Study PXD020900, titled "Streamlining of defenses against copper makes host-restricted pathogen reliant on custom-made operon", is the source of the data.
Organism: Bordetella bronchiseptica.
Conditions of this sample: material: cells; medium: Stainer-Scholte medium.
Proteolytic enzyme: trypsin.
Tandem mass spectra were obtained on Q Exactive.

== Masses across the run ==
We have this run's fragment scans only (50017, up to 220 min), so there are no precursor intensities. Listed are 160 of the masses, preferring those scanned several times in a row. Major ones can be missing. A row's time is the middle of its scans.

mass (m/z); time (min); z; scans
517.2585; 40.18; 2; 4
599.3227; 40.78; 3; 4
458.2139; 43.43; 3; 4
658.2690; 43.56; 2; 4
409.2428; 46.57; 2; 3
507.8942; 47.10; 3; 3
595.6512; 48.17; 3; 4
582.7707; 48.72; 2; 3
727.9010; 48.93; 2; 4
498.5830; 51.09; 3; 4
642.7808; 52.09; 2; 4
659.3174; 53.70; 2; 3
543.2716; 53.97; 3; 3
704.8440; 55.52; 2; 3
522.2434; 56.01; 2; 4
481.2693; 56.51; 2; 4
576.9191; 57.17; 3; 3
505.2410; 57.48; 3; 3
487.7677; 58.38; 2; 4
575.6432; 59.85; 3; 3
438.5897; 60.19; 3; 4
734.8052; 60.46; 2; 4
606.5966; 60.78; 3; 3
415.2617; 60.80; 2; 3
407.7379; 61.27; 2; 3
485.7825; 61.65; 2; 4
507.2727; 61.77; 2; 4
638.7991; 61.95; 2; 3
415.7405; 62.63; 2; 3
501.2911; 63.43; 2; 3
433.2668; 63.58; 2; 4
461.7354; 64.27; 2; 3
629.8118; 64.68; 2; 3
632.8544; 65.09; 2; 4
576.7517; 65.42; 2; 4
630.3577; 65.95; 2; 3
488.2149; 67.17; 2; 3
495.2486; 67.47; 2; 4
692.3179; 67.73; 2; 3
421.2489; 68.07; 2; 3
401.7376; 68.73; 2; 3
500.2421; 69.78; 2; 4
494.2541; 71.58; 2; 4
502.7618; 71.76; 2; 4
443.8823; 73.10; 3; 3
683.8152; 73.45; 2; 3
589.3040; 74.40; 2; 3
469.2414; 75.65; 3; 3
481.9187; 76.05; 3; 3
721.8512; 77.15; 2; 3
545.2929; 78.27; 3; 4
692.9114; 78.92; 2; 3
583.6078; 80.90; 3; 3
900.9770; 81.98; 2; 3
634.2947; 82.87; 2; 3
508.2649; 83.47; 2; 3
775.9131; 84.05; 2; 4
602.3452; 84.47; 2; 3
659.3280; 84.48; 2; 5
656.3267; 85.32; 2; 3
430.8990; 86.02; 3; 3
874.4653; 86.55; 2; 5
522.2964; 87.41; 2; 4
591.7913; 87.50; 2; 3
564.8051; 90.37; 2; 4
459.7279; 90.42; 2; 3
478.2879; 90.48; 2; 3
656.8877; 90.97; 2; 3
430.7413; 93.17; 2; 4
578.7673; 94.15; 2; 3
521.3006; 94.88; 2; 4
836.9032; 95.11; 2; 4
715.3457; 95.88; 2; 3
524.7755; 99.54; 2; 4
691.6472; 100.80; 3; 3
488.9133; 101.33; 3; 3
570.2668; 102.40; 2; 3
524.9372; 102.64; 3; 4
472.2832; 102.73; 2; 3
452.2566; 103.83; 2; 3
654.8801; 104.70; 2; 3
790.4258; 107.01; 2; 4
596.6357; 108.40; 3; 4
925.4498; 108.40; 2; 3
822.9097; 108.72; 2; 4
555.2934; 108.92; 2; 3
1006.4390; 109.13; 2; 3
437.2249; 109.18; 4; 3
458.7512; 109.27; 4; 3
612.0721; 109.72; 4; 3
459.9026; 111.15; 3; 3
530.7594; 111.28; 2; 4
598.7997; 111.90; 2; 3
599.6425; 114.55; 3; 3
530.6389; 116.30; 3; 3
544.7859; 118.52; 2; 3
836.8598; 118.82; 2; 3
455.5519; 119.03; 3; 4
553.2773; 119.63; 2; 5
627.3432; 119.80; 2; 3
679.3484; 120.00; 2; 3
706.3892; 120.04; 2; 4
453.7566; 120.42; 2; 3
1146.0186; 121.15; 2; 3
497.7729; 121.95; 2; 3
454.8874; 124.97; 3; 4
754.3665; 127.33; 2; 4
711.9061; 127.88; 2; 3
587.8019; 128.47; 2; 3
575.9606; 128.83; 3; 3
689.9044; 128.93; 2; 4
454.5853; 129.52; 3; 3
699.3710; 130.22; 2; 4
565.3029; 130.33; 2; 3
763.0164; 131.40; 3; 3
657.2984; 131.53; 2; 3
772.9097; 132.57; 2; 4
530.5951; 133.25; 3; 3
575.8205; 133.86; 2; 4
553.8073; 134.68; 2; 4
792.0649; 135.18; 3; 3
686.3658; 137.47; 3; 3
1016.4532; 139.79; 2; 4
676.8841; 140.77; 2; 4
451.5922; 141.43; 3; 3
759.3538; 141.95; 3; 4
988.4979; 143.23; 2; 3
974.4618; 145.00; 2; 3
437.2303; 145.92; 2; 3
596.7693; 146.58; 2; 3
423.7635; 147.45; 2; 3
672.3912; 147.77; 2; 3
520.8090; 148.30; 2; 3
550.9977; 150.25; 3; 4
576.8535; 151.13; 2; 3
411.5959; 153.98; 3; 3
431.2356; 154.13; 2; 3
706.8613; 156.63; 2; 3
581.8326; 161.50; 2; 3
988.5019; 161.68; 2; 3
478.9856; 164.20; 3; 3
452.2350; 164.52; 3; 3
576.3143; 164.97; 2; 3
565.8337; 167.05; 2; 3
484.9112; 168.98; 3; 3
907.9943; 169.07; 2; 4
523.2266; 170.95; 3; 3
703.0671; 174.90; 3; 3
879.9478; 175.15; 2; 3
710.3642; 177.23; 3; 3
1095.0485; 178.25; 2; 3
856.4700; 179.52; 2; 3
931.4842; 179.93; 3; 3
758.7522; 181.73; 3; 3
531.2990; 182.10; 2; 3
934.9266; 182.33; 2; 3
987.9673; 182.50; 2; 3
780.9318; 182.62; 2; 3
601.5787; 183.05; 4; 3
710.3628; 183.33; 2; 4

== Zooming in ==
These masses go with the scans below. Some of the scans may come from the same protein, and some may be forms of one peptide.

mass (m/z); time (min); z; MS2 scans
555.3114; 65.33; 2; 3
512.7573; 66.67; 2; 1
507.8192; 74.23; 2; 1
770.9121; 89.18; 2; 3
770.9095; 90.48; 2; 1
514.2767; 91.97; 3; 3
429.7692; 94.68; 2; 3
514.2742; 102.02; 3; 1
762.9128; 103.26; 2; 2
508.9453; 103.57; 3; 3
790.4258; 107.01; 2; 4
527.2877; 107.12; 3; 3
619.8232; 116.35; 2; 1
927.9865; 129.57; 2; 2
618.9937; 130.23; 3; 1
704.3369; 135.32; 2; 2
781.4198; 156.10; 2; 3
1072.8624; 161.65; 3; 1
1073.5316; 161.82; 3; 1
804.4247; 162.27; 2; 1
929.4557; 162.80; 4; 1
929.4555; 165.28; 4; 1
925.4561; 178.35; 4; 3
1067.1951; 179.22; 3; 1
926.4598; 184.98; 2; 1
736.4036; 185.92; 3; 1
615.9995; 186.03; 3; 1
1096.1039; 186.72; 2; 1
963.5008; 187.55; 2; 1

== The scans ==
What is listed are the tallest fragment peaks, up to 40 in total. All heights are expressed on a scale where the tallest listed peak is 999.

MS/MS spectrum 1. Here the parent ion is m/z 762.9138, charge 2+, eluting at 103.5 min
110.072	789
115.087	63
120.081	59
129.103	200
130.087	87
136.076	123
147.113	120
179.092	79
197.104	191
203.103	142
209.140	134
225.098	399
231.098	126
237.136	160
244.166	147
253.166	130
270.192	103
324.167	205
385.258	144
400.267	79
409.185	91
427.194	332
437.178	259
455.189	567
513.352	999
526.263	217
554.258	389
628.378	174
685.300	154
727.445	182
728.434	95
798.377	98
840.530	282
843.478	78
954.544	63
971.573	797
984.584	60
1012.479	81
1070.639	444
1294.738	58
Proposed peptide: TESHVMLVDLRPK
How sure: high, 99%
Protein: Serine hydroxymethyltransferase 2 (glyA2, Q7WFD2)
Assignments: y4 (513.352) | y8 (971.573) | imm(H) (110.072) | b4 (455.189) | y9 (1070.639) | internal SH (225.098) | b5 (554.258) | a4 (427.194) | y7 (840.530) | b4-H2O (437.178) | a5 (526.263) | internal SHV (324.167) | y1-H2O (129.103) | internal SH-CO (197.104) | y6 (727.445) | y5 (628.378) | internal HV (237.136) | b6 (685.300) | y2 (244.166) | a2 (203.103) | internal HV-CO (209.140) | b2 (231.098) | y1 (147.113) | internal LR (270.192) | b7 (798.377) | y1-NH3 (130.087) | b9 (1012.479) | y3 (400.267) | y8-NH3 (954.544) | y11 (1294.738)

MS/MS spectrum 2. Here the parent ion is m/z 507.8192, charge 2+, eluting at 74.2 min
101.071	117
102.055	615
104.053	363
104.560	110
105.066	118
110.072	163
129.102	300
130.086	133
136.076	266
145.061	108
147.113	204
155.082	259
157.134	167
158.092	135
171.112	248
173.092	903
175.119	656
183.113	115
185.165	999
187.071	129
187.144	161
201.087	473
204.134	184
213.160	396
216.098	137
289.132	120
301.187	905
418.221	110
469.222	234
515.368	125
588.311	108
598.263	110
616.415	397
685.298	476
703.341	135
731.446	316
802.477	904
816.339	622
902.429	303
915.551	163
Proposed peptide: VLADTLVKR
How sure: high, 99%
Protein: Serine hydroxymethyltransferase 2 (glyA2, Q7WFD2)
Assignments: a2 (185.165) | y7 (802.477) | y1 (175.119) | y5 (616.415) | b2 (213.160) | y6 (731.446) | y8 (915.551) | y1-NH3 (158.092) | y4 (515.368)
Probable second peptide in the scan: AEMSEYMR (2+), giving b2 (201.087) | y3 (469.222) | y4 (598.263) | y5 (685.298) | y6 (816.339)

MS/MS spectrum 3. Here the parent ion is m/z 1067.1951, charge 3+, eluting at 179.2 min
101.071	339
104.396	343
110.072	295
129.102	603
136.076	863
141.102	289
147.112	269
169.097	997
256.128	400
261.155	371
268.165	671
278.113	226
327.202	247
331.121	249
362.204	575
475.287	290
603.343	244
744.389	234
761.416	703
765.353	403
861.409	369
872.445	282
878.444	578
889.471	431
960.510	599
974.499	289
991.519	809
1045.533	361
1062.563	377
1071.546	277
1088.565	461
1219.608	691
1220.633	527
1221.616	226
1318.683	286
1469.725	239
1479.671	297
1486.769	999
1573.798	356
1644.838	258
Proposed peptide: QEQHIELIASENYASPAVMQAQGTQLTNK
How sure: high, 99%
Protein: Serine hydroxymethyltransferase 2 (glyA2, Q7WFD2)
Assignments: y14 (1486.769) | internal PA (169.097) | imm(Y) (136.076) | b8 (991.519) | y7 (761.416) | y11 (1219.608) | internal PAV (268.165) | y1-H2O (129.102) | y9 (960.510) | b7 (878.444) | y3 (362.204) | y10 (1088.565) | y8 (889.471) | b6 (765.353) | internal ASP (256.128) | b9 (1062.563) | y2 (261.155) | b7-NH3 (861.409) | b9-NH3 (1045.533) | y15 (1573.798) | a1 (101.071) | imm(H) (110.072) | y4 (475.287) | internal PA-CO (141.102) | b8-NH3 (974.499) | y12 (1318.683) | y8-NH3 (872.445) | y10-NH3 (1071.546) | y1 (147.112) | y16 (1644.838) | y5 (603.343) | y7-NH3 (744.389) | internal NY (278.113)

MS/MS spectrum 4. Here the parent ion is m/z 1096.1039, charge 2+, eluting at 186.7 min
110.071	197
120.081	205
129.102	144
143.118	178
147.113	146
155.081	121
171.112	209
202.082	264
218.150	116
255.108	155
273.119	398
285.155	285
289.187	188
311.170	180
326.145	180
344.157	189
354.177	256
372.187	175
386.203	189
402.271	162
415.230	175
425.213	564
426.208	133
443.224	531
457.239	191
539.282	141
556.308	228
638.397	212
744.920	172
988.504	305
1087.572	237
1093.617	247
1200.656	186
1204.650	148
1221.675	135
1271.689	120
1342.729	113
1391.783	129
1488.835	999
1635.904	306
Proposed peptide: AVNSAIFPGIQGGPLMHVIAAK
How sure: high, 99%
Protein: Serine hydroxymethyltransferase 2 (glyA2, Q7WFD2)
Assignments: y15 (1488.835) | b5-H2O (425.213) | b5 (443.224) | internal NSA (273.119) | y16 (1635.904) | b3 (285.155) | internal NS (202.082) | b4-H2O (354.177) | y11 (1093.617) | b6 (556.308) | y6 (638.397) | b2 (171.112) | imm(F) (120.081) | imm(H) (110.071) | internal NSAI (386.203) | y3 (289.187) | a2 (143.118) | a5 (415.230) | b4 (372.187) | y15^2 (744.920) | y4 (402.271) | internal NSA-H2O (255.108) | y12-NH3 (1204.650) | y1 (147.113) | y1-H2O (129.102) | b6-NH3 (539.282) | y12 (1221.675) | y14 (1391.783) | internal PG (155.081) | y2 (218.150)

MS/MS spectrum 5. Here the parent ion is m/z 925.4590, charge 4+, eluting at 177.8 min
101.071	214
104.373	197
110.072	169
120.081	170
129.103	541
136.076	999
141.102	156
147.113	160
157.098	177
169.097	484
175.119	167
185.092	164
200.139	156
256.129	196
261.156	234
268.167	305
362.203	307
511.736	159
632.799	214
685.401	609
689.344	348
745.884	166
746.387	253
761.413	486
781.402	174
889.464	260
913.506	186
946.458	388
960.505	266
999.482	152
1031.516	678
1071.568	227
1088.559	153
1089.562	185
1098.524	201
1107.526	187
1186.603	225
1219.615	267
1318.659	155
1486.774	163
Compared with scan 3, this peptide measures about 499.24 Da heavier. Shared peaks include that scan's y3, y7, y8, y9, y10, y11, y12 and y14.
Proposed peptide: EDVRQEQHIELIASENYASPAVMQAQGTQLTNK
How sure: high, 99%
Protein: Serine hydroxymethyltransferase 2 (glyA2, Q7WFD2)
Assignments: imm(Y) (136.076) | y1-H2O (129.103) | y7 (761.413) | internal PA (169.097) | b16^2 (946.458) | b11^2 (689.344) | y3 (362.203) | internal PAV (268.167) | y11 (1219.615) | y9 (960.505) | y8 (889.464) | b12^2 iso1 (746.387) | y2 (261.156) | imm(Q) (101.071) | b10^2 (632.799) | b19-NH3^2 (1098.524) | internal ASP (256.129) | y10 iso1 (1089.562) | internal SP-CO (157.098) | b13^2 (781.402) | imm(H) (110.072) | b12^2 (745.884) | internal SP (185.092) | y14 (1486.774) | y1 (147.113) | b8^2 (511.736) | internal PA-CO (141.102) | y12 (1318.659) | y10 (1088.559)

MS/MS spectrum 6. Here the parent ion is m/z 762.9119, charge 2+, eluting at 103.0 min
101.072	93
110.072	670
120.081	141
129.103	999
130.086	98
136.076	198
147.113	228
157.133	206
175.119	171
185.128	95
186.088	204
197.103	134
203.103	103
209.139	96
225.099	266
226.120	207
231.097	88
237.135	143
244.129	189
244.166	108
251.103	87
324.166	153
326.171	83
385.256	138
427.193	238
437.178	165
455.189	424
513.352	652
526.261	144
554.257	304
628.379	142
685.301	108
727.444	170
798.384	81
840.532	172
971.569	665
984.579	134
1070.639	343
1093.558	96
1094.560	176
The same precursor as scan 1. The peaks in common include scan 1's y1, y2, y4, y5, y6, y7, y8 and y9.
Proposed peptide: TESHVMLVDLRPK
How sure: high, 99%
Protein: Serine hydroxymethyltransferase 2 (glyA2, Q7WFD2)
Assignments: y1-H2O (129.103) | imm(H) (110.072) | y8 (971.569) | y4 (513.352) | b4 (455.189) | y9 (1070.639) | b5 (554.257) | internal SH (225.099) | a4 (427.193) | y1 (147.113) | y7 (840.532) | y6 (727.444) | b4-H2O (437.178) | internal SHV (324.166) | a5 (526.261) | internal HV (237.135) | y5 (628.379) | internal SH-CO (197.103) | b6 (685.301) | y2 (244.166) | a2 (203.103) | y1-NH3 (130.086) | internal HV-CO (209.139) | b2 (231.097) | b7 (798.384)

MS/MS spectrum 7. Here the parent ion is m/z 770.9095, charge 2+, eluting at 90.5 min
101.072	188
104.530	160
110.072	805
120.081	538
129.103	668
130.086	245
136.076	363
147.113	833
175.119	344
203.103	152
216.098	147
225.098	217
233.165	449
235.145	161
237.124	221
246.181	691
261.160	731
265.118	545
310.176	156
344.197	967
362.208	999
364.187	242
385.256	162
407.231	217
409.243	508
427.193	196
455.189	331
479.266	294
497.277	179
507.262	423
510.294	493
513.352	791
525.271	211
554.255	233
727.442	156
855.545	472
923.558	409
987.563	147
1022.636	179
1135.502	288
Relative to scan 1, this peptide measures about 15.99 Da heavier. The peaks in common include that scan's b4, b5, y1, y4 and y6. Moved by the same mass: that scan's y8 to 987.563.
Proposed peptide: TESHVM[Oxidation]LVDLRPK
How sure: fairly high, 90%
Protein: Serine hydroxymethyltransferase 2 (glyA2, Q7WFD2)
Assignments: y1 (147.113) | imm(H) (110.072) | y4 (513.352) | y1-H2O (129.103) | b4 (455.189) | y1-NH3 (130.086) | b5 (554.255) | a4 (427.193) | y9-CH4SO (1022.636) | y6 (727.442) | a2 (203.103) | y8 (987.563)

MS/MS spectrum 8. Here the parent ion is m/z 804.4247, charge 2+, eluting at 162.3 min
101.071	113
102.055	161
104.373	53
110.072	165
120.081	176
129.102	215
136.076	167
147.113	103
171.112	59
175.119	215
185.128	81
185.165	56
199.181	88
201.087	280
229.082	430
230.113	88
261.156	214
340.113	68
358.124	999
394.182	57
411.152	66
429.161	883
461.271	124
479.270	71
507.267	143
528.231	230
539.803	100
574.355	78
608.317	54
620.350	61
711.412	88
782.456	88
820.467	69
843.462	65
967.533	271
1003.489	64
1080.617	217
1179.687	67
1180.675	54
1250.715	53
Proposed peptide: [Formyl]-EAEAVLGQAHITVNK
How sure: fairly high, 90%
Protein: Serine hydroxymethyltransferase 2 (glyA2, Q7WFD2)
Assignments: b3 (358.124) | b4 (429.161) | b2 (229.082) | a2 (201.087) | y9 (967.533) | b5 (528.231) | y10 (1080.617) | y1-H2O (129.102) | y2 (261.156) | imm(H) (110.072) | imm(E) (102.055) | y4 (461.271) | imm(Q) (101.071) | y1 (147.113) | y7 (782.456) | y6 (711.412) | y5 (574.355) | b3-H2O (340.113) | y11 (1179.687) | b4-H2O (411.152) | internal AV (171.112) | internal GQAH (394.182) | y12 (1250.715)

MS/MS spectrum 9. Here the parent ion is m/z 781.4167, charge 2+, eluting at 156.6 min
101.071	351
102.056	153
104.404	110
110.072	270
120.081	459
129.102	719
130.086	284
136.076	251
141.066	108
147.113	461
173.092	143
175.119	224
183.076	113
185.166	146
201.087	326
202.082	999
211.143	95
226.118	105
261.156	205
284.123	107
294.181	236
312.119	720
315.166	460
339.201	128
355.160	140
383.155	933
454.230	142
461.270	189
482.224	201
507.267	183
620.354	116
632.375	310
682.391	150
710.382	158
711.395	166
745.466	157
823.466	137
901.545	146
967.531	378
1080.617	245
Compared with scan 8, the neutral mass is about 46.02 Da lighter. The peaks in common include that scan's y1, y2, y4, y9 and y10. Shifted by that mass: that scan's b4 to 383.155, b5 to 482.224.
Proposed peptide: EAE[Dehydrated]AVLGQAHITVNK
How sure: medium, 80%
Next best: E[Dehydrated]AEAVLGQAHITVNK, very low, 5%
Protein: Serine hydroxymethyltransferase 2 (glyA2, Q7WFD2)
Assignments for the first candidate: b4 (383.155) | b3 (312.119) | y1-H2O (129.102) | y1 (147.113) | internal TVN (315.166) | y9 (967.531) | imm(Q) (101.071) | b2 (201.087) | y1-NH3 (130.086) | imm(H) (110.072) | y10 (1080.617) | y2 (261.156) | b5 (482.224) | y4 (461.270) | a1 (102.056) | a2 (173.092) | a5 (454.230) | a4 (355.160) | b2-H2O (183.076) | a3 (284.123)

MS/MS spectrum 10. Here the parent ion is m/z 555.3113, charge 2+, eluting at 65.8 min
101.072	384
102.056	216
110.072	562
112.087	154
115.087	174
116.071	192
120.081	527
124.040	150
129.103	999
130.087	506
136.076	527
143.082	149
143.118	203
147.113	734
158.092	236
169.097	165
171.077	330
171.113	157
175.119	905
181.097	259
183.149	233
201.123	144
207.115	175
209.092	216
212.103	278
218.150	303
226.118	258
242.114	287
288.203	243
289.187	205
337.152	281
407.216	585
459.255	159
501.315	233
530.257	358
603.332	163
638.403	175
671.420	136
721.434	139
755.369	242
Compared with scan 4, the neutral mass is about 1081.59 Da lighter. Recurring here: that scan's y1, y2, y3 and y6.
Proposed peptide: GGPLM[Oxidation]HVIAAK
How sure: high, 99%
Protein: Serine hydroxymethyltransferase 2 (glyA2, Q7WFD2) (or a close relative)
Assignments: y1-H2O (129.103) | y1 (147.113) | imm(H) (110.072) | y1-NH3 (130.087) | y2 (218.150) | b3 (212.103) | y3 (289.187) | y6 (638.403) | y2-NH3 (201.123) | y7-CH4SO (721.434)

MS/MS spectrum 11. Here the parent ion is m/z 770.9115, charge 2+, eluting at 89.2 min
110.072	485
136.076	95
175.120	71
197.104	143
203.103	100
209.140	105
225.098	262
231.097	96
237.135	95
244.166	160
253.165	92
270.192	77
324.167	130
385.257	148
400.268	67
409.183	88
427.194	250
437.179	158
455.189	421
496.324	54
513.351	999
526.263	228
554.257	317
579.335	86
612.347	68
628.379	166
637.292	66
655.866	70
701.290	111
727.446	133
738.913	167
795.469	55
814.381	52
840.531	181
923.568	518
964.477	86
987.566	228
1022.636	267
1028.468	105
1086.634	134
The same precursor as scan 7. Shared peaks include that scan's b4, b5, y4, y6 and y8.
Proposed peptide: TESHVM[Oxidation]LVDLRPK
How sure: high, 99%
Protein: Serine hydroxymethyltransferase 2 (glyA2, Q7WFD2)
Assignments: y4 (513.351) | y8-CH4SO (923.568) | imm(H) (110.072) | b4 (455.189) | b5 (554.257) | y9-CH4SO (1022.636) | internal SH (225.098) | a4 (427.194) | a5 (526.263) | y8 (987.566) | y7 (840.531) | precursor-CH4SO^2 (738.913) | y5 (628.379) | y2 (244.166) | b4-H2O (437.179) | internal SH-CO (197.104) | y9 (1086.634) | y6 (727.446) | internal SHV (324.167) | b6 (701.290) | internal HV-CO (209.140) | b9 (1028.468) | a2 (203.103) | b2 (231.097) | internal HV (237.135) | b9-CH4SO (964.477) | internal LR (270.192) | y11^2 (655.866) | y10^2 (612.347) | y3 (400.268) | b6-CH4SO (637.292) | y4-NH3 (496.324) | b7 (814.381)

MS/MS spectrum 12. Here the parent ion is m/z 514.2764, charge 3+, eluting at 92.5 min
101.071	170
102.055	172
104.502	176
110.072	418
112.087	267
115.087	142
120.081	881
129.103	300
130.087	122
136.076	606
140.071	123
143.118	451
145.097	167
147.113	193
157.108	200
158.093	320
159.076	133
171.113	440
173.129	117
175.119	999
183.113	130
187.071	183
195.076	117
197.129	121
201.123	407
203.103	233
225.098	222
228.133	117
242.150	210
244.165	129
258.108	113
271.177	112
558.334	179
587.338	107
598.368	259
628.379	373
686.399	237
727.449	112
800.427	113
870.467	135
The same neutral mass as scan 11, in a different charge state, but 3 min later. The peaks in common include scan 11's y2, y5 and y6.
Proposed peptide: TESHVM[Oxidation]LVDLRPK
How sure: fairly high, 90%
Protein: Serine hydroxymethyltransferase 2 (glyA2, Q7WFD2)
Assignments: imm(H) (110.072) | y5 (628.379) | y1-H2O (129.103) | imm(R-NH3) (112.087) | a2 (203.103) | y1 (147.113) | imm(E) (102.055) | y2 (244.165) | y1-NH3 (130.087) | y6 (727.449)

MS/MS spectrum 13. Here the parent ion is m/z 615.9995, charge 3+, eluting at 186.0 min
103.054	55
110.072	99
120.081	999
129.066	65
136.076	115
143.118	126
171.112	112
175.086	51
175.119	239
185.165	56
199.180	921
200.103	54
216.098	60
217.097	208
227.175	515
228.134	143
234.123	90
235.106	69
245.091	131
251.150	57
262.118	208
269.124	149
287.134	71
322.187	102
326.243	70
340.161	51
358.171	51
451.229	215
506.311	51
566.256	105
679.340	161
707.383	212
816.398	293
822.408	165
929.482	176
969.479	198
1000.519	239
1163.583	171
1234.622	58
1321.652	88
Proposed peptide: LIVAGASAYALHIDFER
How sure: high, 99%
Protein: Serine hydroxymethyltransferase 2 (glyA2, Q7WFD2)
Assignments: imm(F) (120.081) | a2 (199.180) | b2 (227.175) | y6 (816.398) | y1 (175.119) | y8 (1000.519) | y3 (451.229) | y7 (929.482) | y9 (1163.583) | y5 (679.340) | internal VAG (228.134) | internal VA-CO (143.118) | imm(Y) (136.076) | internal VA (171.112) | y4 (566.256) | imm(H) (110.072) | y11 (1321.652) | y2-NH3 (287.134) | b3 (326.243) | internal AY (235.106) | internal AG (129.066) | internal GAS (216.098) | y10 (1234.622) | internal LH (251.150) | internal AGA (200.103)
Probable second peptide in the scan: FNFDSNALFR (2+), giving b2 (262.118) | y2 (322.187) | y4 (506.311) | y6 (707.383) | y7 (822.408) | y8 (969.479)

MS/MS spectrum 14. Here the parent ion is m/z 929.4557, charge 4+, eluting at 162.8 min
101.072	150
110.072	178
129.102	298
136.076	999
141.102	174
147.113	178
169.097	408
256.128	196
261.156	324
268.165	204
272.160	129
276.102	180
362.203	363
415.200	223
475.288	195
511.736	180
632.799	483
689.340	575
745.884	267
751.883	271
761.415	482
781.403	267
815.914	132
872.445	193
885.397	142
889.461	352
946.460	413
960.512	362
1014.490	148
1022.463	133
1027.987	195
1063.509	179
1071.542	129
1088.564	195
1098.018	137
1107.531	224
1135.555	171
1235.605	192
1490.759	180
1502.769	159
Relative to scan 5, this peptide measures about 15.99 Da heavier. The peaks in common include that scan's b13^2, b16^2, y1, y2, y3, y7, y9 and y10. Moved by the same mass: scan 5's y11 to 1235.605, y14 to 1502.769.
Proposed peptide: EDVRQEQHIELIASENYASPAVM[Oxidation]QAQGTQLTNK
How sure: high, 99%
Protein: Serine hydroxymethyltransferase 2 (glyA2, Q7WFD2)
Assignments: imm(Y) (136.076) | b11^2 (689.340) | b10^2 (632.799) | y7 (761.415) | b16^2 (946.460) | internal PA (169.097) | y3 (362.203) | y9 (960.512) | y2 (261.156) | y1-H2O (129.102) | y14^2 (751.883) | b12^2 (745.884) | b13^2 (781.403) | internal PAVM[Oxidation] (415.200) | internal PAV (268.165) | internal ASP (256.128) | b17^2 (1027.987) | y10 (1088.564) | y4 (475.288) | y8-NH3 (872.445) | y11 (1235.605) | internal M[Oxidation]Q (276.102) | b12 (1490.759) | b8^2 (511.736) | b18^2 (1063.509) | imm(H) (110.072) | y1 (147.113) | internal PA-CO (141.102) | b9 (1135.555) | y14 (1502.769) | imm(Q) (101.072) | b19-H2O^2 (1098.018) | b8 (1022.463) | b14-H2O^2 (815.914) | y10-NH3 (1071.542) | internal IAS (272.160)

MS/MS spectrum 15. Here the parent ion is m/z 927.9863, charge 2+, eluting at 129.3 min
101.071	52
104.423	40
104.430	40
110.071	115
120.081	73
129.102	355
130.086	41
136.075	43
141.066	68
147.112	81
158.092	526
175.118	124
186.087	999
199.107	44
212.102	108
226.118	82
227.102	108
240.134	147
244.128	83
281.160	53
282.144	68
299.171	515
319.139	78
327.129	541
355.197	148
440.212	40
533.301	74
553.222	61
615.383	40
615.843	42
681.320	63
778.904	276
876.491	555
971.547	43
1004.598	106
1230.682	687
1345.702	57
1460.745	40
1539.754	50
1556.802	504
Proposed peptide: NAIPNDPEKPFVTSGIR
How sure: high, 99%
Protein: Serine hydroxymethyltransferase 2 (glyA2, Q7WFD2)
Assignments: b2 (186.087) | y11 (1230.682) | y8 (876.491) | internal PND (327.129) | a2 (158.092) | b3 (299.171) | y14 (1556.802) | y14^2 (778.904) | internal PEK (355.197) | y1 (175.118) | internal PE (227.102) | internal PN (212.102) | y5 (533.301) | imm(F) (120.081) | b3-NH3 (282.144) | internal PNDPEK (681.320) | internal PNDPE (553.222) | y12 (1345.702) | b3-H2O (281.160) | internal PE-CO (199.107) | y11^2 (615.843) | internal IPND (440.212)

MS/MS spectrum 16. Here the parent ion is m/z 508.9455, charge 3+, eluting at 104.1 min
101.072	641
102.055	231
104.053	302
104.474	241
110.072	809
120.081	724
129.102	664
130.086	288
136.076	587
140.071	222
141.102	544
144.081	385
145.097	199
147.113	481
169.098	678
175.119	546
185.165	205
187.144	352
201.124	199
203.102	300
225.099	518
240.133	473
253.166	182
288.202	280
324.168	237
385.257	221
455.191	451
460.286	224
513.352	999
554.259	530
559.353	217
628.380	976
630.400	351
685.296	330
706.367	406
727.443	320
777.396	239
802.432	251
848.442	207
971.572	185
The same neutral mass as scan 1, at another charge. The peaks in common include scan 1's b4, b5, b6, y1, y4, y5, y6 and y8.
Proposed peptide: TESHVMLVDLRPK
How sure: high, 99%
Protein: Serine hydroxymethyltransferase 2 (glyA2, Q7WFD2)
Assignments: y4 (513.352) | y5 (628.380) | imm(H) (110.072) | y1-H2O (129.102) | b5 (554.259) | y1 (147.113) | b4 (455.191) | b6 (685.296) | y6 (727.443) | imm(M) (104.053) | a2 (203.102) | y1-NH3 (130.086) | internal SHV (324.168) | imm(E) (102.055) | y8 (971.572)
Probable second peptide in the scan: APAAPSIMMK (2+), giving b2 (169.098) | b3 (240.133) | y6 (706.367) | y7 (777.396) | y8 (848.442)

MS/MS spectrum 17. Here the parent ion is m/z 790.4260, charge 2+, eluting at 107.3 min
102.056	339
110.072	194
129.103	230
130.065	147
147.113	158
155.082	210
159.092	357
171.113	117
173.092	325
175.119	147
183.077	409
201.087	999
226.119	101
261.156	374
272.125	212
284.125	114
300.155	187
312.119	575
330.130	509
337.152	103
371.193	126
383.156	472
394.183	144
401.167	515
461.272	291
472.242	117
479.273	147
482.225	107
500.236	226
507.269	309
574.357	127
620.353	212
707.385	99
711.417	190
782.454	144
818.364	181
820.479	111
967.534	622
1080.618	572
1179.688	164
Relative to scan 8, this peptide measures about 28.00 Da lighter. Shared peaks include scan 8's y2, y4, y5, y6, y7, y9, y10 and y11. Shifted by that mass: that scan's b2 to 201.087, b3 to 330.130, b4 to 401.167, b5 to 500.236.
Proposed peptide: EAEAVLGQAHITVNK
How sure: high, 99%
Protein: Serine hydroxymethyltransferase 2 (glyA2, Q7WFD2)
Assignments: b2 (201.087) | y9 (967.534) | b3-H2O (312.119) | y10 (1080.618) | b4 (401.167) | b3 (330.130) | b4-H2O (383.156) | b2-H2O (183.077) | y2 (261.156) | a1 (102.056) | a2 (173.092) | y4 (461.272) | y1-H2O (129.103) | b5 (500.236) | internal AEA (272.125) | imm(H) (110.072) | y6 (711.417) | internal EAV (300.155) | y11 (1179.688) | y1 (147.113) | y7 (782.454) | internal GQAH (394.183) | y5 (574.357) | internal AEAV (371.193) | a5 (472.242) | internal AV (171.113) | b5-H2O (482.225)

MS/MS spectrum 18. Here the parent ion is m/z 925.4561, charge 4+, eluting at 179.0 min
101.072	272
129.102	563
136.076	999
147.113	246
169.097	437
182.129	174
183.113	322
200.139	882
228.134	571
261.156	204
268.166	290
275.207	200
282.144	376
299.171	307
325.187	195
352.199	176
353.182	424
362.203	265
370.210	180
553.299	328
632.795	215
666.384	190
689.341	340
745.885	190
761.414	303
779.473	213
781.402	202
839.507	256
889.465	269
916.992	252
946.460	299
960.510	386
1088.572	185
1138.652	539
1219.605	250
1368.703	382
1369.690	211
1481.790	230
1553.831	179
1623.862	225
The same precursor as scan 5. The peaks in common include scan 5's y1, y2, y3, y7, y8, y9, y10 and y11.
Proposed peptide: EDVRQEQHIELIASENYASPAVMQAQGTQLTNK
How sure: fairly high, 90%
Protein: Serine hydroxymethyltransferase 2 (glyA2, Q7WFD2)
Assignments: imm(Y) (136.076) | y1-H2O (129.102) | y9 (960.510) | b11^2 (689.341) | y7 (761.414) | b16^2 (946.460) | internal PAV (268.166) | imm(Q) (101.072) | y8 (889.465) | y3 (362.203) | y11 (1219.605) | y1 (147.113) | b10^2 (632.795) | y2 (261.156) | b13^2 (781.402) | b12^2 (745.885) | y10 (1088.572)

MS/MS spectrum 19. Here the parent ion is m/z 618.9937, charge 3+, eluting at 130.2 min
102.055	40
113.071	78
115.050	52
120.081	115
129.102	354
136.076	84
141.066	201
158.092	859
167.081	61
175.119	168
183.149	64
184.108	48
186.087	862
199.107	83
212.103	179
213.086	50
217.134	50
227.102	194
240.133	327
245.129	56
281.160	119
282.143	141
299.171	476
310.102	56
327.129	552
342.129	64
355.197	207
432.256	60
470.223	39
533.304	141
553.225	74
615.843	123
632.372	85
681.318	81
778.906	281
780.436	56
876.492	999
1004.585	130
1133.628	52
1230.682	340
The same neutral mass as scan 15, at another charge. Shared peaks include scan 15's b2, b3, y1, y5, y8, y11, y11^2 and y14^2.
Proposed peptide: NAIPNDPEKPFVTSGIR
How sure: high, 99%
Protein: Serine hydroxymethyltransferase 2 (glyA2, Q7WFD2)
Assignments: y8 (876.492) | b2 (186.087) | a2 (158.092) | internal PND (327.129) | b3 (299.171) | y11 (1230.682) | y14^2 (778.906) | internal PEK (355.197) | internal PE (227.102) | internal PN (212.103) | y1 (175.119) | b3-NH3 (282.143) | y5 (533.304) | y9 (1004.585) | y11^2 (615.843) | b3-H2O (281.160) | imm(F) (120.081) | y6 (632.372) | internal PE-CO (199.107) | internal PNDPEK (681.318) | internal PNDPE (553.225) | internal DPE (342.129) | y4 (432.256) | internal PF (245.129) | y10 (1133.628) | internal DP (213.086) | internal PF-CO (217.134) | internal PN-CO (184.108) | imm(E) (102.055) | internal DPEK (470.223)

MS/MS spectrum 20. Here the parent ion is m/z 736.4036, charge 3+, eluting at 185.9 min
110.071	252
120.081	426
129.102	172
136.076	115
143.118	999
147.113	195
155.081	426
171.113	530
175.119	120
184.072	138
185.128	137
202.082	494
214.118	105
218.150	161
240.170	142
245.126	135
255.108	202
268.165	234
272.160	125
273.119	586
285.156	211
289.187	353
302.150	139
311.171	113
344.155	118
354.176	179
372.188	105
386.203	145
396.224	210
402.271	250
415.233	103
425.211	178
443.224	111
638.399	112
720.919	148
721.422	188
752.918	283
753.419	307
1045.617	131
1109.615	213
Relative to scan 4, the neutral mass is about 16.00 Da heavier. The peaks in common include that scan's b3, b4, b5, y1, y2, y3, y4 and y6. Shifted by that mass, divided by the ion's charge: that scan's y11 to 1109.615, y15^2 to 752.918.
Proposed peptide: AVNSAIFPGIQGGPLM[Oxidation]HVIAAK
How sure: high, 99%
Protein: Serine hydroxymethyltransferase 2 (glyA2, Q7WFD2)
Assignments: a2 (143.118) | internal NSA (273.119) | b2 (171.113) | internal NS (202.082) | imm(F) (120.081) | internal PG (155.081) | y3 (289.187) | y15^2 iso1 (753.419) | y15^2 (752.918) | imm(H) (110.071) | y4 (402.271) | internal PGI (268.165) | y11 (1109.615) | b3 (285.156) | internal PGIQ (396.224) | internal NSA-H2O (255.108) | y1 (147.113) | y15-CH4SO^2 iso1 (721.422) | b4-H2O (354.176) | b5-H2O (425.211) | y1-H2O (129.102) | y2 (218.150) | y15-CH4SO^2 (720.919) | internal NSAI (386.203) | internal FPG (302.150) | internal NS-H2O (184.072) | internal AI (185.128) | internal FP (245.126) | y11-CH4SO (1045.617) | y3-NH3 (272.160) | y6 (638.399) | b5 (443.224) | internal VN (214.118) | b4 (372.188) | a5 (415.233)

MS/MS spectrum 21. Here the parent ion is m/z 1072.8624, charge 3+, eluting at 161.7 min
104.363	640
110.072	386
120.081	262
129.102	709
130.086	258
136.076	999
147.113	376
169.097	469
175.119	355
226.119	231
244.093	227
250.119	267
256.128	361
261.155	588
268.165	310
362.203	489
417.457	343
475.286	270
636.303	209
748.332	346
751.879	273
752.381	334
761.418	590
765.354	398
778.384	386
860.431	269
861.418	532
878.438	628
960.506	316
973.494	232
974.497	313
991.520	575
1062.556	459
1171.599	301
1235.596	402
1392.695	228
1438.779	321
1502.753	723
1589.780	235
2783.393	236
Proposed peptide: QEQHIELIASENYASPAVM[Oxidation]QAQGTQLTNK as its M+1 isotope
How sure: high, 99%
Protein: Serine hydroxymethyltransferase 2 (glyA2, Q7WFD2)
Assignments: imm(Y) (136.076) | y14 (1502.753) | y1-H2O (129.102) | b7 (878.438) | y7 (761.418) | y2 (261.155) | b8 (991.520) | b7-NH3 (861.418) | y3 (362.203) | internal PA (169.097) | b9 (1062.556) | y11 (1235.596) | b6 (765.354) | b13^2 (778.384) | imm(H) (110.072) | y1 (147.113) | internal ASP (256.128) | b6-NH3 (748.332) | y14^2 iso1 (752.381) | y9 (960.506) | b8-NH3 (974.497) | internal PAV (268.165) | y11-CH4SO (1171.599) | y14^2 (751.879) | y4 (475.286) | b7-H2O (860.431) | y1-NH3 (130.086) | y15 (1589.780) | b8-H2O (973.494) | b12 (1392.695) | internal EN (244.093) | b5 (636.303)

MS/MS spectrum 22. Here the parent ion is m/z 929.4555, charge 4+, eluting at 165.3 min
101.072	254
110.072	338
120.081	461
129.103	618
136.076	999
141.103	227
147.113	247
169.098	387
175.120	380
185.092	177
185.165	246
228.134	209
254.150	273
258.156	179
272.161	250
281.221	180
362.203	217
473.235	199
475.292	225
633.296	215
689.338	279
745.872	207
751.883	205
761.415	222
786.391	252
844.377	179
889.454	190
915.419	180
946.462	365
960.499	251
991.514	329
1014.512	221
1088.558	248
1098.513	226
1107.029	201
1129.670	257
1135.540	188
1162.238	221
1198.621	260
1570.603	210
Same precursor as scan 14, but 2 min later. Recurring here: that scan's b16^2, y1, y3, y4, y7, y9, y10 and y14^2.
Proposed peptide: EDVRQEQHIELIASENYASPAVM[Oxidation]QAQGTQLTNK
How sure: fairly high, 90%
Protein: Serine hydroxymethyltransferase 2 (glyA2, Q7WFD2)
Assignments: imm(Y) (136.076) | y1-H2O (129.103) | internal PA (169.098) | b16^2 (946.462) | imm(H) (110.072) | b11^2 (689.338) | internal IAS-H2O (254.150) | imm(Q) (101.072) | y15-H2O^2 (786.391) | y9 (960.499) | internal IAS (272.161) | y10 (1088.558) | y1 (147.113) | internal PA-CO (141.103) | b19-NH3^2 (1098.513) | y4 (475.292) | y7 (761.415) | y3 (362.203) | b12^2 (745.872) | y14^2 (751.883) | b19^2 (1107.029) | b15^2 (889.454) | b9 (1135.540) | internal SP (185.092)

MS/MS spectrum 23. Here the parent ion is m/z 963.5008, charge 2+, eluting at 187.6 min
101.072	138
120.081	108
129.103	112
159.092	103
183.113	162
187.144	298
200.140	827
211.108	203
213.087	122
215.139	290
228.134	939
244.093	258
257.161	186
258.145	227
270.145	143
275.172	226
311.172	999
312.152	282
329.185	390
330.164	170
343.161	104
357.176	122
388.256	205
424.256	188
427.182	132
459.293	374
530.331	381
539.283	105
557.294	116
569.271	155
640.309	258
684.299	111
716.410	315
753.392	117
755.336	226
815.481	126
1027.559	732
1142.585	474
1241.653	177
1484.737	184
Proposed peptide: NLTLDQVDPDVWAAIQK
How sure: high, 99%
Protein: Serine hydroxymethyltransferase 2 (glyA2, Q7WFD2)
Assignments: b3-H2O (311.172) | b2 (228.134) | a2 (200.140) | y9 (1027.559) | y10 (1142.585) | b3 (329.185) | y5 (530.331) | y4 (459.293) | y6 (716.410) | internal LT-CO (187.144) | internal LT (215.139) | b3-NH3 (312.152) | internal DQ (244.093) | internal PDVWAA (640.309) | y2-NH3 (258.145) | y2 (275.172) | y3 (388.256) | b2-NH3 (211.108) | b4-H2O (424.256) | y2-H2O (257.161) | y13 (1484.737) | y11 (1241.653) | internal TLD (330.164) | internal PDVWA (569.271) | imm(Q) (101.072) | internal VDPD (427.182) | y7 (815.481) | internal DP (213.087) | internal LDQ (357.176) | b5 (557.294) | y1-H2O (129.103) | b5-H2O (539.283) | internal DQV (343.161) | imm(W) (159.092)

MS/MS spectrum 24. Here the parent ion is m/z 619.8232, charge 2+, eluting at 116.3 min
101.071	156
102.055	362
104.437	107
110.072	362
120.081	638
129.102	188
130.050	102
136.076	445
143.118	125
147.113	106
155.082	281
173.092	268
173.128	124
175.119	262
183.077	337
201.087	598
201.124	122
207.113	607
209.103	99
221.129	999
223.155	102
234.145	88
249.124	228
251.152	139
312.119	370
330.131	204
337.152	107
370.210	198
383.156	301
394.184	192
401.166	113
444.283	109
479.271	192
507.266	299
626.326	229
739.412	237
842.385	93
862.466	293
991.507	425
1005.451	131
Compared with scan 17, the neutral mass is about 341.21 Da lighter. Recurring here: scan 17's b2, b3 and b4. Moved by the same mass: scan 17's y6 to 370.210 (y3 here), y9 to 626.326 (y6 here), y10 to 739.412 (y7 here).
Proposed peptide: EAEAVLGQAHIT
How sure: high, 99%
Protein: Serine hydroxymethyltransferase 2 (glyA2, Q7WFD2)
Assignments: b2 (201.087) | b3-H2O (312.119) | a1 (102.055) | imm(H) (110.072) | b2-H2O (183.077) | b4-H2O (383.156) | a2 (173.092) | y7 (739.412) | y6 (626.326) | b3 (330.131) | y3 (370.210) | internal GQAH (394.184) | imm(Q) (101.071) | b4 (401.166)

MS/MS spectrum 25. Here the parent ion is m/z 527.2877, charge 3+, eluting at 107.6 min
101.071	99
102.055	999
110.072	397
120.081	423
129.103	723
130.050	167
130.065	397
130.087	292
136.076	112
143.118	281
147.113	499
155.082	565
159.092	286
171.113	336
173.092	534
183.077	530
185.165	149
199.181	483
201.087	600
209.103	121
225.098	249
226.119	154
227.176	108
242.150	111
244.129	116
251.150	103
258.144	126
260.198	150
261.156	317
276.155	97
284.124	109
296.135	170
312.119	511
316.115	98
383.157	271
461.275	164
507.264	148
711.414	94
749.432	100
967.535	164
The same neutral mass as scan 17, in a different charge state and at about the same time. Recurring here: that scan's b2, y1, y2, y4, y6 and y9.
Proposed peptide: EAEAVLGQAHITVNK
How sure: fairly high, 90%
Protein: Serine hydroxymethyltransferase 2 (glyA2, Q7WFD2)
Assignments: a1 (102.055) | y1-H2O (129.103) | b2 (201.087) | a2 (173.092) | b2-H2O (183.077) | b3-H2O (312.119) | y1 (147.113) | imm(H) (110.072) | internal AV (171.113) | y2 (261.156) | y1-NH3 (130.087) | internal AV-CO (143.118) | b4-H2O (383.157) | y4 (461.275) | y9 (967.535) | internal AH (209.103) | y2-NH3 (244.129) | internal HI (251.150) | imm(Q) (101.071) | y6 (711.414)

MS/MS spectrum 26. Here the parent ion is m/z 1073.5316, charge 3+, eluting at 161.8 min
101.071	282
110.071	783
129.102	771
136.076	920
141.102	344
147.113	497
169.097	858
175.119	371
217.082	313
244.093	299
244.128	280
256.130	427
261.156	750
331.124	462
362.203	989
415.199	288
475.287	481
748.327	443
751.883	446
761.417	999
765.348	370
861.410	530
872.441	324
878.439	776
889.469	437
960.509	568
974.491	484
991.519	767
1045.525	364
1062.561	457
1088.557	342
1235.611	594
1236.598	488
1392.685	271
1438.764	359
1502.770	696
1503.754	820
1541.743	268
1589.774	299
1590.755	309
Proposed peptide: QEQHIELIASENYASPAVM[Oxidation]QAQGTQLTNK as its M+3 isotope
How sure: high, 98%
Protein: Serine hydroxymethyltransferase 2 (glyA2, Q7WFD2)
Assignments: y7 (761.417) | y3 (362.203) | imm(Y) (136.076) | internal PA (169.097) | imm(H) (110.071) | b7 (878.439) | y1-H2O (129.102) | b8 (991.519) | y2 (261.156) | y14 (1502.770) | y11 (1235.611) | y9 (960.509) | b7-NH3 (861.410) | y1 (147.113) | b8-NH3 (974.491) | y4 (475.287) | internal SEN (331.124) | b9 (1062.561) | y14^2 (751.883) | b6-NH3 (748.327) | y8 (889.469) | internal ASP (256.130) | b6 (765.348) | b9-NH3 (1045.525) | y14-CH4SO (1438.764) | internal PA-CO (141.102) | y10 (1088.557) | y8-NH3 (872.441) | internal SE (217.082) | internal EN (244.093) | y15 (1589.774) | internal PAVM[Oxidation] (415.199) | a1 (101.071) | y2-NH3 (244.128) | b12 (1392.685)

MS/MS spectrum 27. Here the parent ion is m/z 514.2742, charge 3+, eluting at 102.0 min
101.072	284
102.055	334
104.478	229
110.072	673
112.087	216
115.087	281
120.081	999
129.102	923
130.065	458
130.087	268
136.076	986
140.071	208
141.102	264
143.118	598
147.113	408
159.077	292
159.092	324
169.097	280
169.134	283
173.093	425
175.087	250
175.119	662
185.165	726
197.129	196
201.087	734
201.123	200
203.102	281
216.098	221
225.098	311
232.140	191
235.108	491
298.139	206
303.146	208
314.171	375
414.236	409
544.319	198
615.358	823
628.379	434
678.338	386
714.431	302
Proposed peptide: TESHVM[Oxidation]LVDLRPK
How sure: low, 60%
Protein: Serine hydroxymethyltransferase 2 (glyA2, Q7WFD2), if the peptide is right
Assignments: y1-H2O (129.102) | imm(H) (110.072) | y5 (628.379) | y1 (147.113) | imm(E) (102.055) | a2 (203.102) | y1-NH3 (130.087) | imm(R-NH3) (112.087)

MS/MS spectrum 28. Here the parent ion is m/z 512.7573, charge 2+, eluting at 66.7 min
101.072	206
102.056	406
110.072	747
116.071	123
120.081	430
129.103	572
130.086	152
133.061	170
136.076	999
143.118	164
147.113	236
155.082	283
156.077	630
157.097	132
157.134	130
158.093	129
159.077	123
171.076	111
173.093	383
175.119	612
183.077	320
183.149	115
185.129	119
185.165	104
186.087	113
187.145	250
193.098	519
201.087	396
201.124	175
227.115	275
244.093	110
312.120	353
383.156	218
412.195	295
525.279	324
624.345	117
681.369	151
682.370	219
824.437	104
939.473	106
Against scan 24, this peptide measures about 214.13 Da lighter. Recurring here: scan 24's b2. Shifted by that mass: that scan's y3 to 156.077 (y1 here), y6 to 412.195 (y4 here), y7 to 525.279 (y5 here).
Proposed peptide: EAEAVLGQAH
How sure: high, 99%
Protein: Serine hydroxymethyltransferase 2 (glyA2, Q7WFD2)
Assignments: imm(H) (110.072) | y1 (156.077) | a1 (102.056) | b2 (201.087) | a2 (173.093) | b3-H2O (312.120) | y5 (525.279) | b2-H2O (183.077) | y4 (412.195) | y2 (227.115) | b4-H2O (383.156) | imm(Q) (101.072) | internal GQ-CO (158.093) | y6 (624.345) | internal GQ (186.087)

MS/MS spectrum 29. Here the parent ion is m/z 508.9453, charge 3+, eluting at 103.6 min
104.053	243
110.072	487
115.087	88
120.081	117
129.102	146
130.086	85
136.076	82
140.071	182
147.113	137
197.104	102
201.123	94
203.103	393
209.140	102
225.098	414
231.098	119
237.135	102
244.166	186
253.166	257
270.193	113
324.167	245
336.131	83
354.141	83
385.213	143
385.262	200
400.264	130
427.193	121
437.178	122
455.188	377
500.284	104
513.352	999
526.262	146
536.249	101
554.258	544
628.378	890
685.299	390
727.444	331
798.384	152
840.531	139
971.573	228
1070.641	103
Same precursor as scan 16. The peaks in common include scan 16's b4, b5, b6, y1, y4, y5, y6 and y8.
Proposed peptide: TESHVMLVDLRPK
How sure: high, 99%
Protein: Serine hydroxymethyltransferase 2 (glyA2, Q7WFD2)
Assignments: y4 (513.352) | y5 (628.378) | b5 (554.258) | imm(H) (110.072) | internal SH (225.098) | a2 (203.103) | b6 (685.299) | b4 (455.188) | y6 (727.444) | internal SHV (324.167) | imm(M) (104.053) | y8 (971.573) | y2 (244.166) | b7 (798.384) | y1-H2O (129.102) | a5 (526.262) | y7 (840.531) | y1 (147.113) | y3 (400.264) | b4-H2O (437.178) | a4 (427.193) | b2 (231.098) | internal LR (270.193) | y9 (1070.641) | internal HV (237.135) | internal SH-CO (197.104) | internal HV-CO (209.140) | b5-H2O (536.249) | y1-NH3 (130.086) | internal ESH-H2O (336.131) | internal ESH (354.141)

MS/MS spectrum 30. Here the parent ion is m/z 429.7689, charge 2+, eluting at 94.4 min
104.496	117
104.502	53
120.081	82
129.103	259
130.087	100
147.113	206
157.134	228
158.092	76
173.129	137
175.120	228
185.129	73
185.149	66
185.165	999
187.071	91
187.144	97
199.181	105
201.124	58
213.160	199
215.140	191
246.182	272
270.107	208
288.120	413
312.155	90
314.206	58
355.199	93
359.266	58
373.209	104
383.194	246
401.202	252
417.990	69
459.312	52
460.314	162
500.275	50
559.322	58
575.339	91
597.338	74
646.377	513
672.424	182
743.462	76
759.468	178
Compared with scan 2, the neutral mass is about 156.10 Da lighter. Recurring here: that scan's b2. Moved by the same mass: scan 2's y4 to 359.266 (y3 here), y5 to 460.314 (y4 here), y6 to 575.339 (y5 here), y7 to 646.377 (y6 here), y8 to 759.468 (y7 here).
Proposed peptide: VLADTLVK
How sure: high, 99%
Protein: Serine hydroxymethyltransferase 2 (glyA2, Q7WFD2)
Assignments: a2 (185.165) | y6 (646.377) | internal ADT (288.120) | y2 (246.182) | y1-H2O (129.103) | internal LADT (401.202) | internal LA-CO (157.134) | internal ADT-H2O (270.107) | y1 (147.113) | b2 (213.160) | internal TL (215.140) | y7 (759.468) | y4 (460.314) | y1-NH3 (130.087) | internal TL-CO (187.144) | y5 (575.339) | internal AD (187.071) | internal LA (185.129) | internal TLV (314.206) | y3 (359.266) | b5 (500.275)

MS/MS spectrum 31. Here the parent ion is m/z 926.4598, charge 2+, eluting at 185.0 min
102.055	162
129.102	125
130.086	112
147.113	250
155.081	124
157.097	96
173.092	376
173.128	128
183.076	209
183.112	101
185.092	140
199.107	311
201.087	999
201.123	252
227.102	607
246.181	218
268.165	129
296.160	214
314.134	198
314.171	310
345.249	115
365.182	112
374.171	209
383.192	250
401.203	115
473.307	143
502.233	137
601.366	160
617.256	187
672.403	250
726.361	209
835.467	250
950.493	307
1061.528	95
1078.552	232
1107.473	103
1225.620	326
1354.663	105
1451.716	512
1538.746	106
Proposed peptide: EALSPEFQDYAQQVVK
How sure: high, 99%
Protein: Serine hydroxymethyltransferase 2 (glyA2, Q7WFD2)
Assignments: b2 (201.087) | internal PE (227.102) | y12 (1451.716) | a2 (173.092) | y10 (1225.620) | internal PE-CO (199.107) | b3 (314.171) | y8 (950.493) | internal LS (201.123) | y7 (835.467) | y1 (147.113) | b4-H2O (383.192) | y6 (672.403) | y9 (1078.552) | y2 (246.181) | b3-H2O (296.160) | internal PEF (374.171) | y12^2 (726.361) | b2-H2O (183.076) | internal SPE (314.134) | internal PEFQD (617.256) | a1 (102.055) | y5 (601.366) | y4 (473.307) | internal SP (185.092) | internal PEFQ (502.233) | internal LS-CO (173.128) | y1-H2O (129.102) | b4 (401.203) | y3 (345.249) | y1-NH3 (130.086) | y13 (1538.746) | y11 (1354.663) | internal LS-H2O (183.112) | internal SP-CO (157.097) | y9-NH3 (1061.528)

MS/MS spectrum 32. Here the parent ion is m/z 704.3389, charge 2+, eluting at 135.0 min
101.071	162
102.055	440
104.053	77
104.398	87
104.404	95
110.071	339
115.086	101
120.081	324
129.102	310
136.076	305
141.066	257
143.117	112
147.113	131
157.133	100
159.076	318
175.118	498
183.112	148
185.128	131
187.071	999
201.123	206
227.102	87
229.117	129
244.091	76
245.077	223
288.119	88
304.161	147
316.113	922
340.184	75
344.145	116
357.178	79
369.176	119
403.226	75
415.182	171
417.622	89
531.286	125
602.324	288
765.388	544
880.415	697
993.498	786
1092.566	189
Proposed peptide: ADEVLDYAQVER
How sure: high, 99%
Protein: Serine hydroxymethyltransferase 2 (glyA2, Q7WFD2)
Assignments: b2 (187.071) | b3 (316.113) | y8 (993.498) | y7 (880.415) | y6 (765.388) | y1 (175.118) | imm(E) (102.055) | a2 (159.076) | imm(Y) (136.076) | y5 (602.324) | internal DE (245.077) | internal EV-CO (201.123) | y9 (1092.566) | b4 (415.182) | imm(Q) (101.071) | y2 (304.161) | internal EV (229.117) | y4 (531.286) | internal DEV (344.145) | a3 (288.119) | internal QVE (357.178) | y3 (403.226)

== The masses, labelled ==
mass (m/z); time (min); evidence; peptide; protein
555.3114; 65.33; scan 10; GGPLM[Oxidation]HVIAAK; glyA2 (or a close relative)
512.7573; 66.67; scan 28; EAEAVLGQAH; glyA2
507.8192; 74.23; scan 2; VLADTLVKR; glyA2
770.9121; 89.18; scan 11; TESHVM[Oxidation]LVDLRPK; glyA2
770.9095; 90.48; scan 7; TESHVM[Oxidation]LVDLRPK; glyA2
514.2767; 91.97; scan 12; TESHVM[Oxidation]LVDLRPK; glyA2
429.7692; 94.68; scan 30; VLADTLVK; glyA2
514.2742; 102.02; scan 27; TESHVM[Oxidation]LVDLRPK (uncertain); glyA2, if the peptide is right
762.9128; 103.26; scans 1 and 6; TESHVMLVDLRPK; glyA2
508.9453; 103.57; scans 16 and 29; TESHVMLVDLRPK; glyA2
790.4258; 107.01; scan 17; EAEAVLGQAHITVNK; glyA2
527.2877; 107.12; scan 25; EAEAVLGQAHITVNK; glyA2
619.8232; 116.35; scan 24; EAEAVLGQAHIT; glyA2
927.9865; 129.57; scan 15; NAIPNDPEKPFVTSGIR; glyA2
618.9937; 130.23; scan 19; NAIPNDPEKPFVTSGIR; glyA2
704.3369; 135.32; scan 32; ADEVLDYAQVER; glyA2
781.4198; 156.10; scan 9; EAE[Dehydrated]AVLGQAHITVNK (site uncertain); glyA2
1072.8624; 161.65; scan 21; QEQHIELIASENYASPAVM[Oxidation]QAQGTQLTNK as its M+1 isotope; glyA2
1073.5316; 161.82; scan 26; QEQHIELIASENYASPAVM[Oxidation]QAQGTQLTNK as its M+3 isotope; glyA2
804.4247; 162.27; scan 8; [Formyl]-EAEAVLGQAHITVNK; glyA2
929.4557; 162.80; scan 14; EDVRQEQHIELIASENYASPAVM[Oxidation]QAQGTQLTNK; glyA2
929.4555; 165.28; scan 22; EDVRQEQHIELIASENYASPAVM[Oxidation]QAQGTQLTNK; glyA2
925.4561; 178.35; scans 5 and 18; EDVRQEQHIELIASENYASPAVMQAQGTQLTNK; glyA2
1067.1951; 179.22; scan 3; QEQHIELIASENYASPAVMQAQGTQLTNK; glyA2
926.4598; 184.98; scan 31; EALSPEFQDYAQQVVK; glyA2
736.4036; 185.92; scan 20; AVNSAIFPGIQGGPLM[Oxidation]HVIAAK; glyA2
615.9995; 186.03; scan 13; LIVAGASAYALHIDFER; glyA2
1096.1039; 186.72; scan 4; AVNSAIFPGIQGGPLMHVIAAK; glyA2
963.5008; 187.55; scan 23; NLTLDQVDPDVWAAIQK; glyA2

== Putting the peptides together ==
- Scans 1, 2, 3, 4, 5, 6, 7, 8, 9, 10, 11, 12, 13, 14, 15, 16, 17, 18, 19, 20, 21, 22, 23, 24, 25, 26, 28, 29, 30, 31 and 32: 15 peptides of Serine hydroxymethyltransferase 2 (glyA2, Q7WFD2). These scans cover residues 5-54, 149-160, 169-185, 248-269, 275-290, 294-302, 311-323 and 329-360 of its 415 residues. 1 of the peptides could also come from a close relative. Scan 27 may belong here too.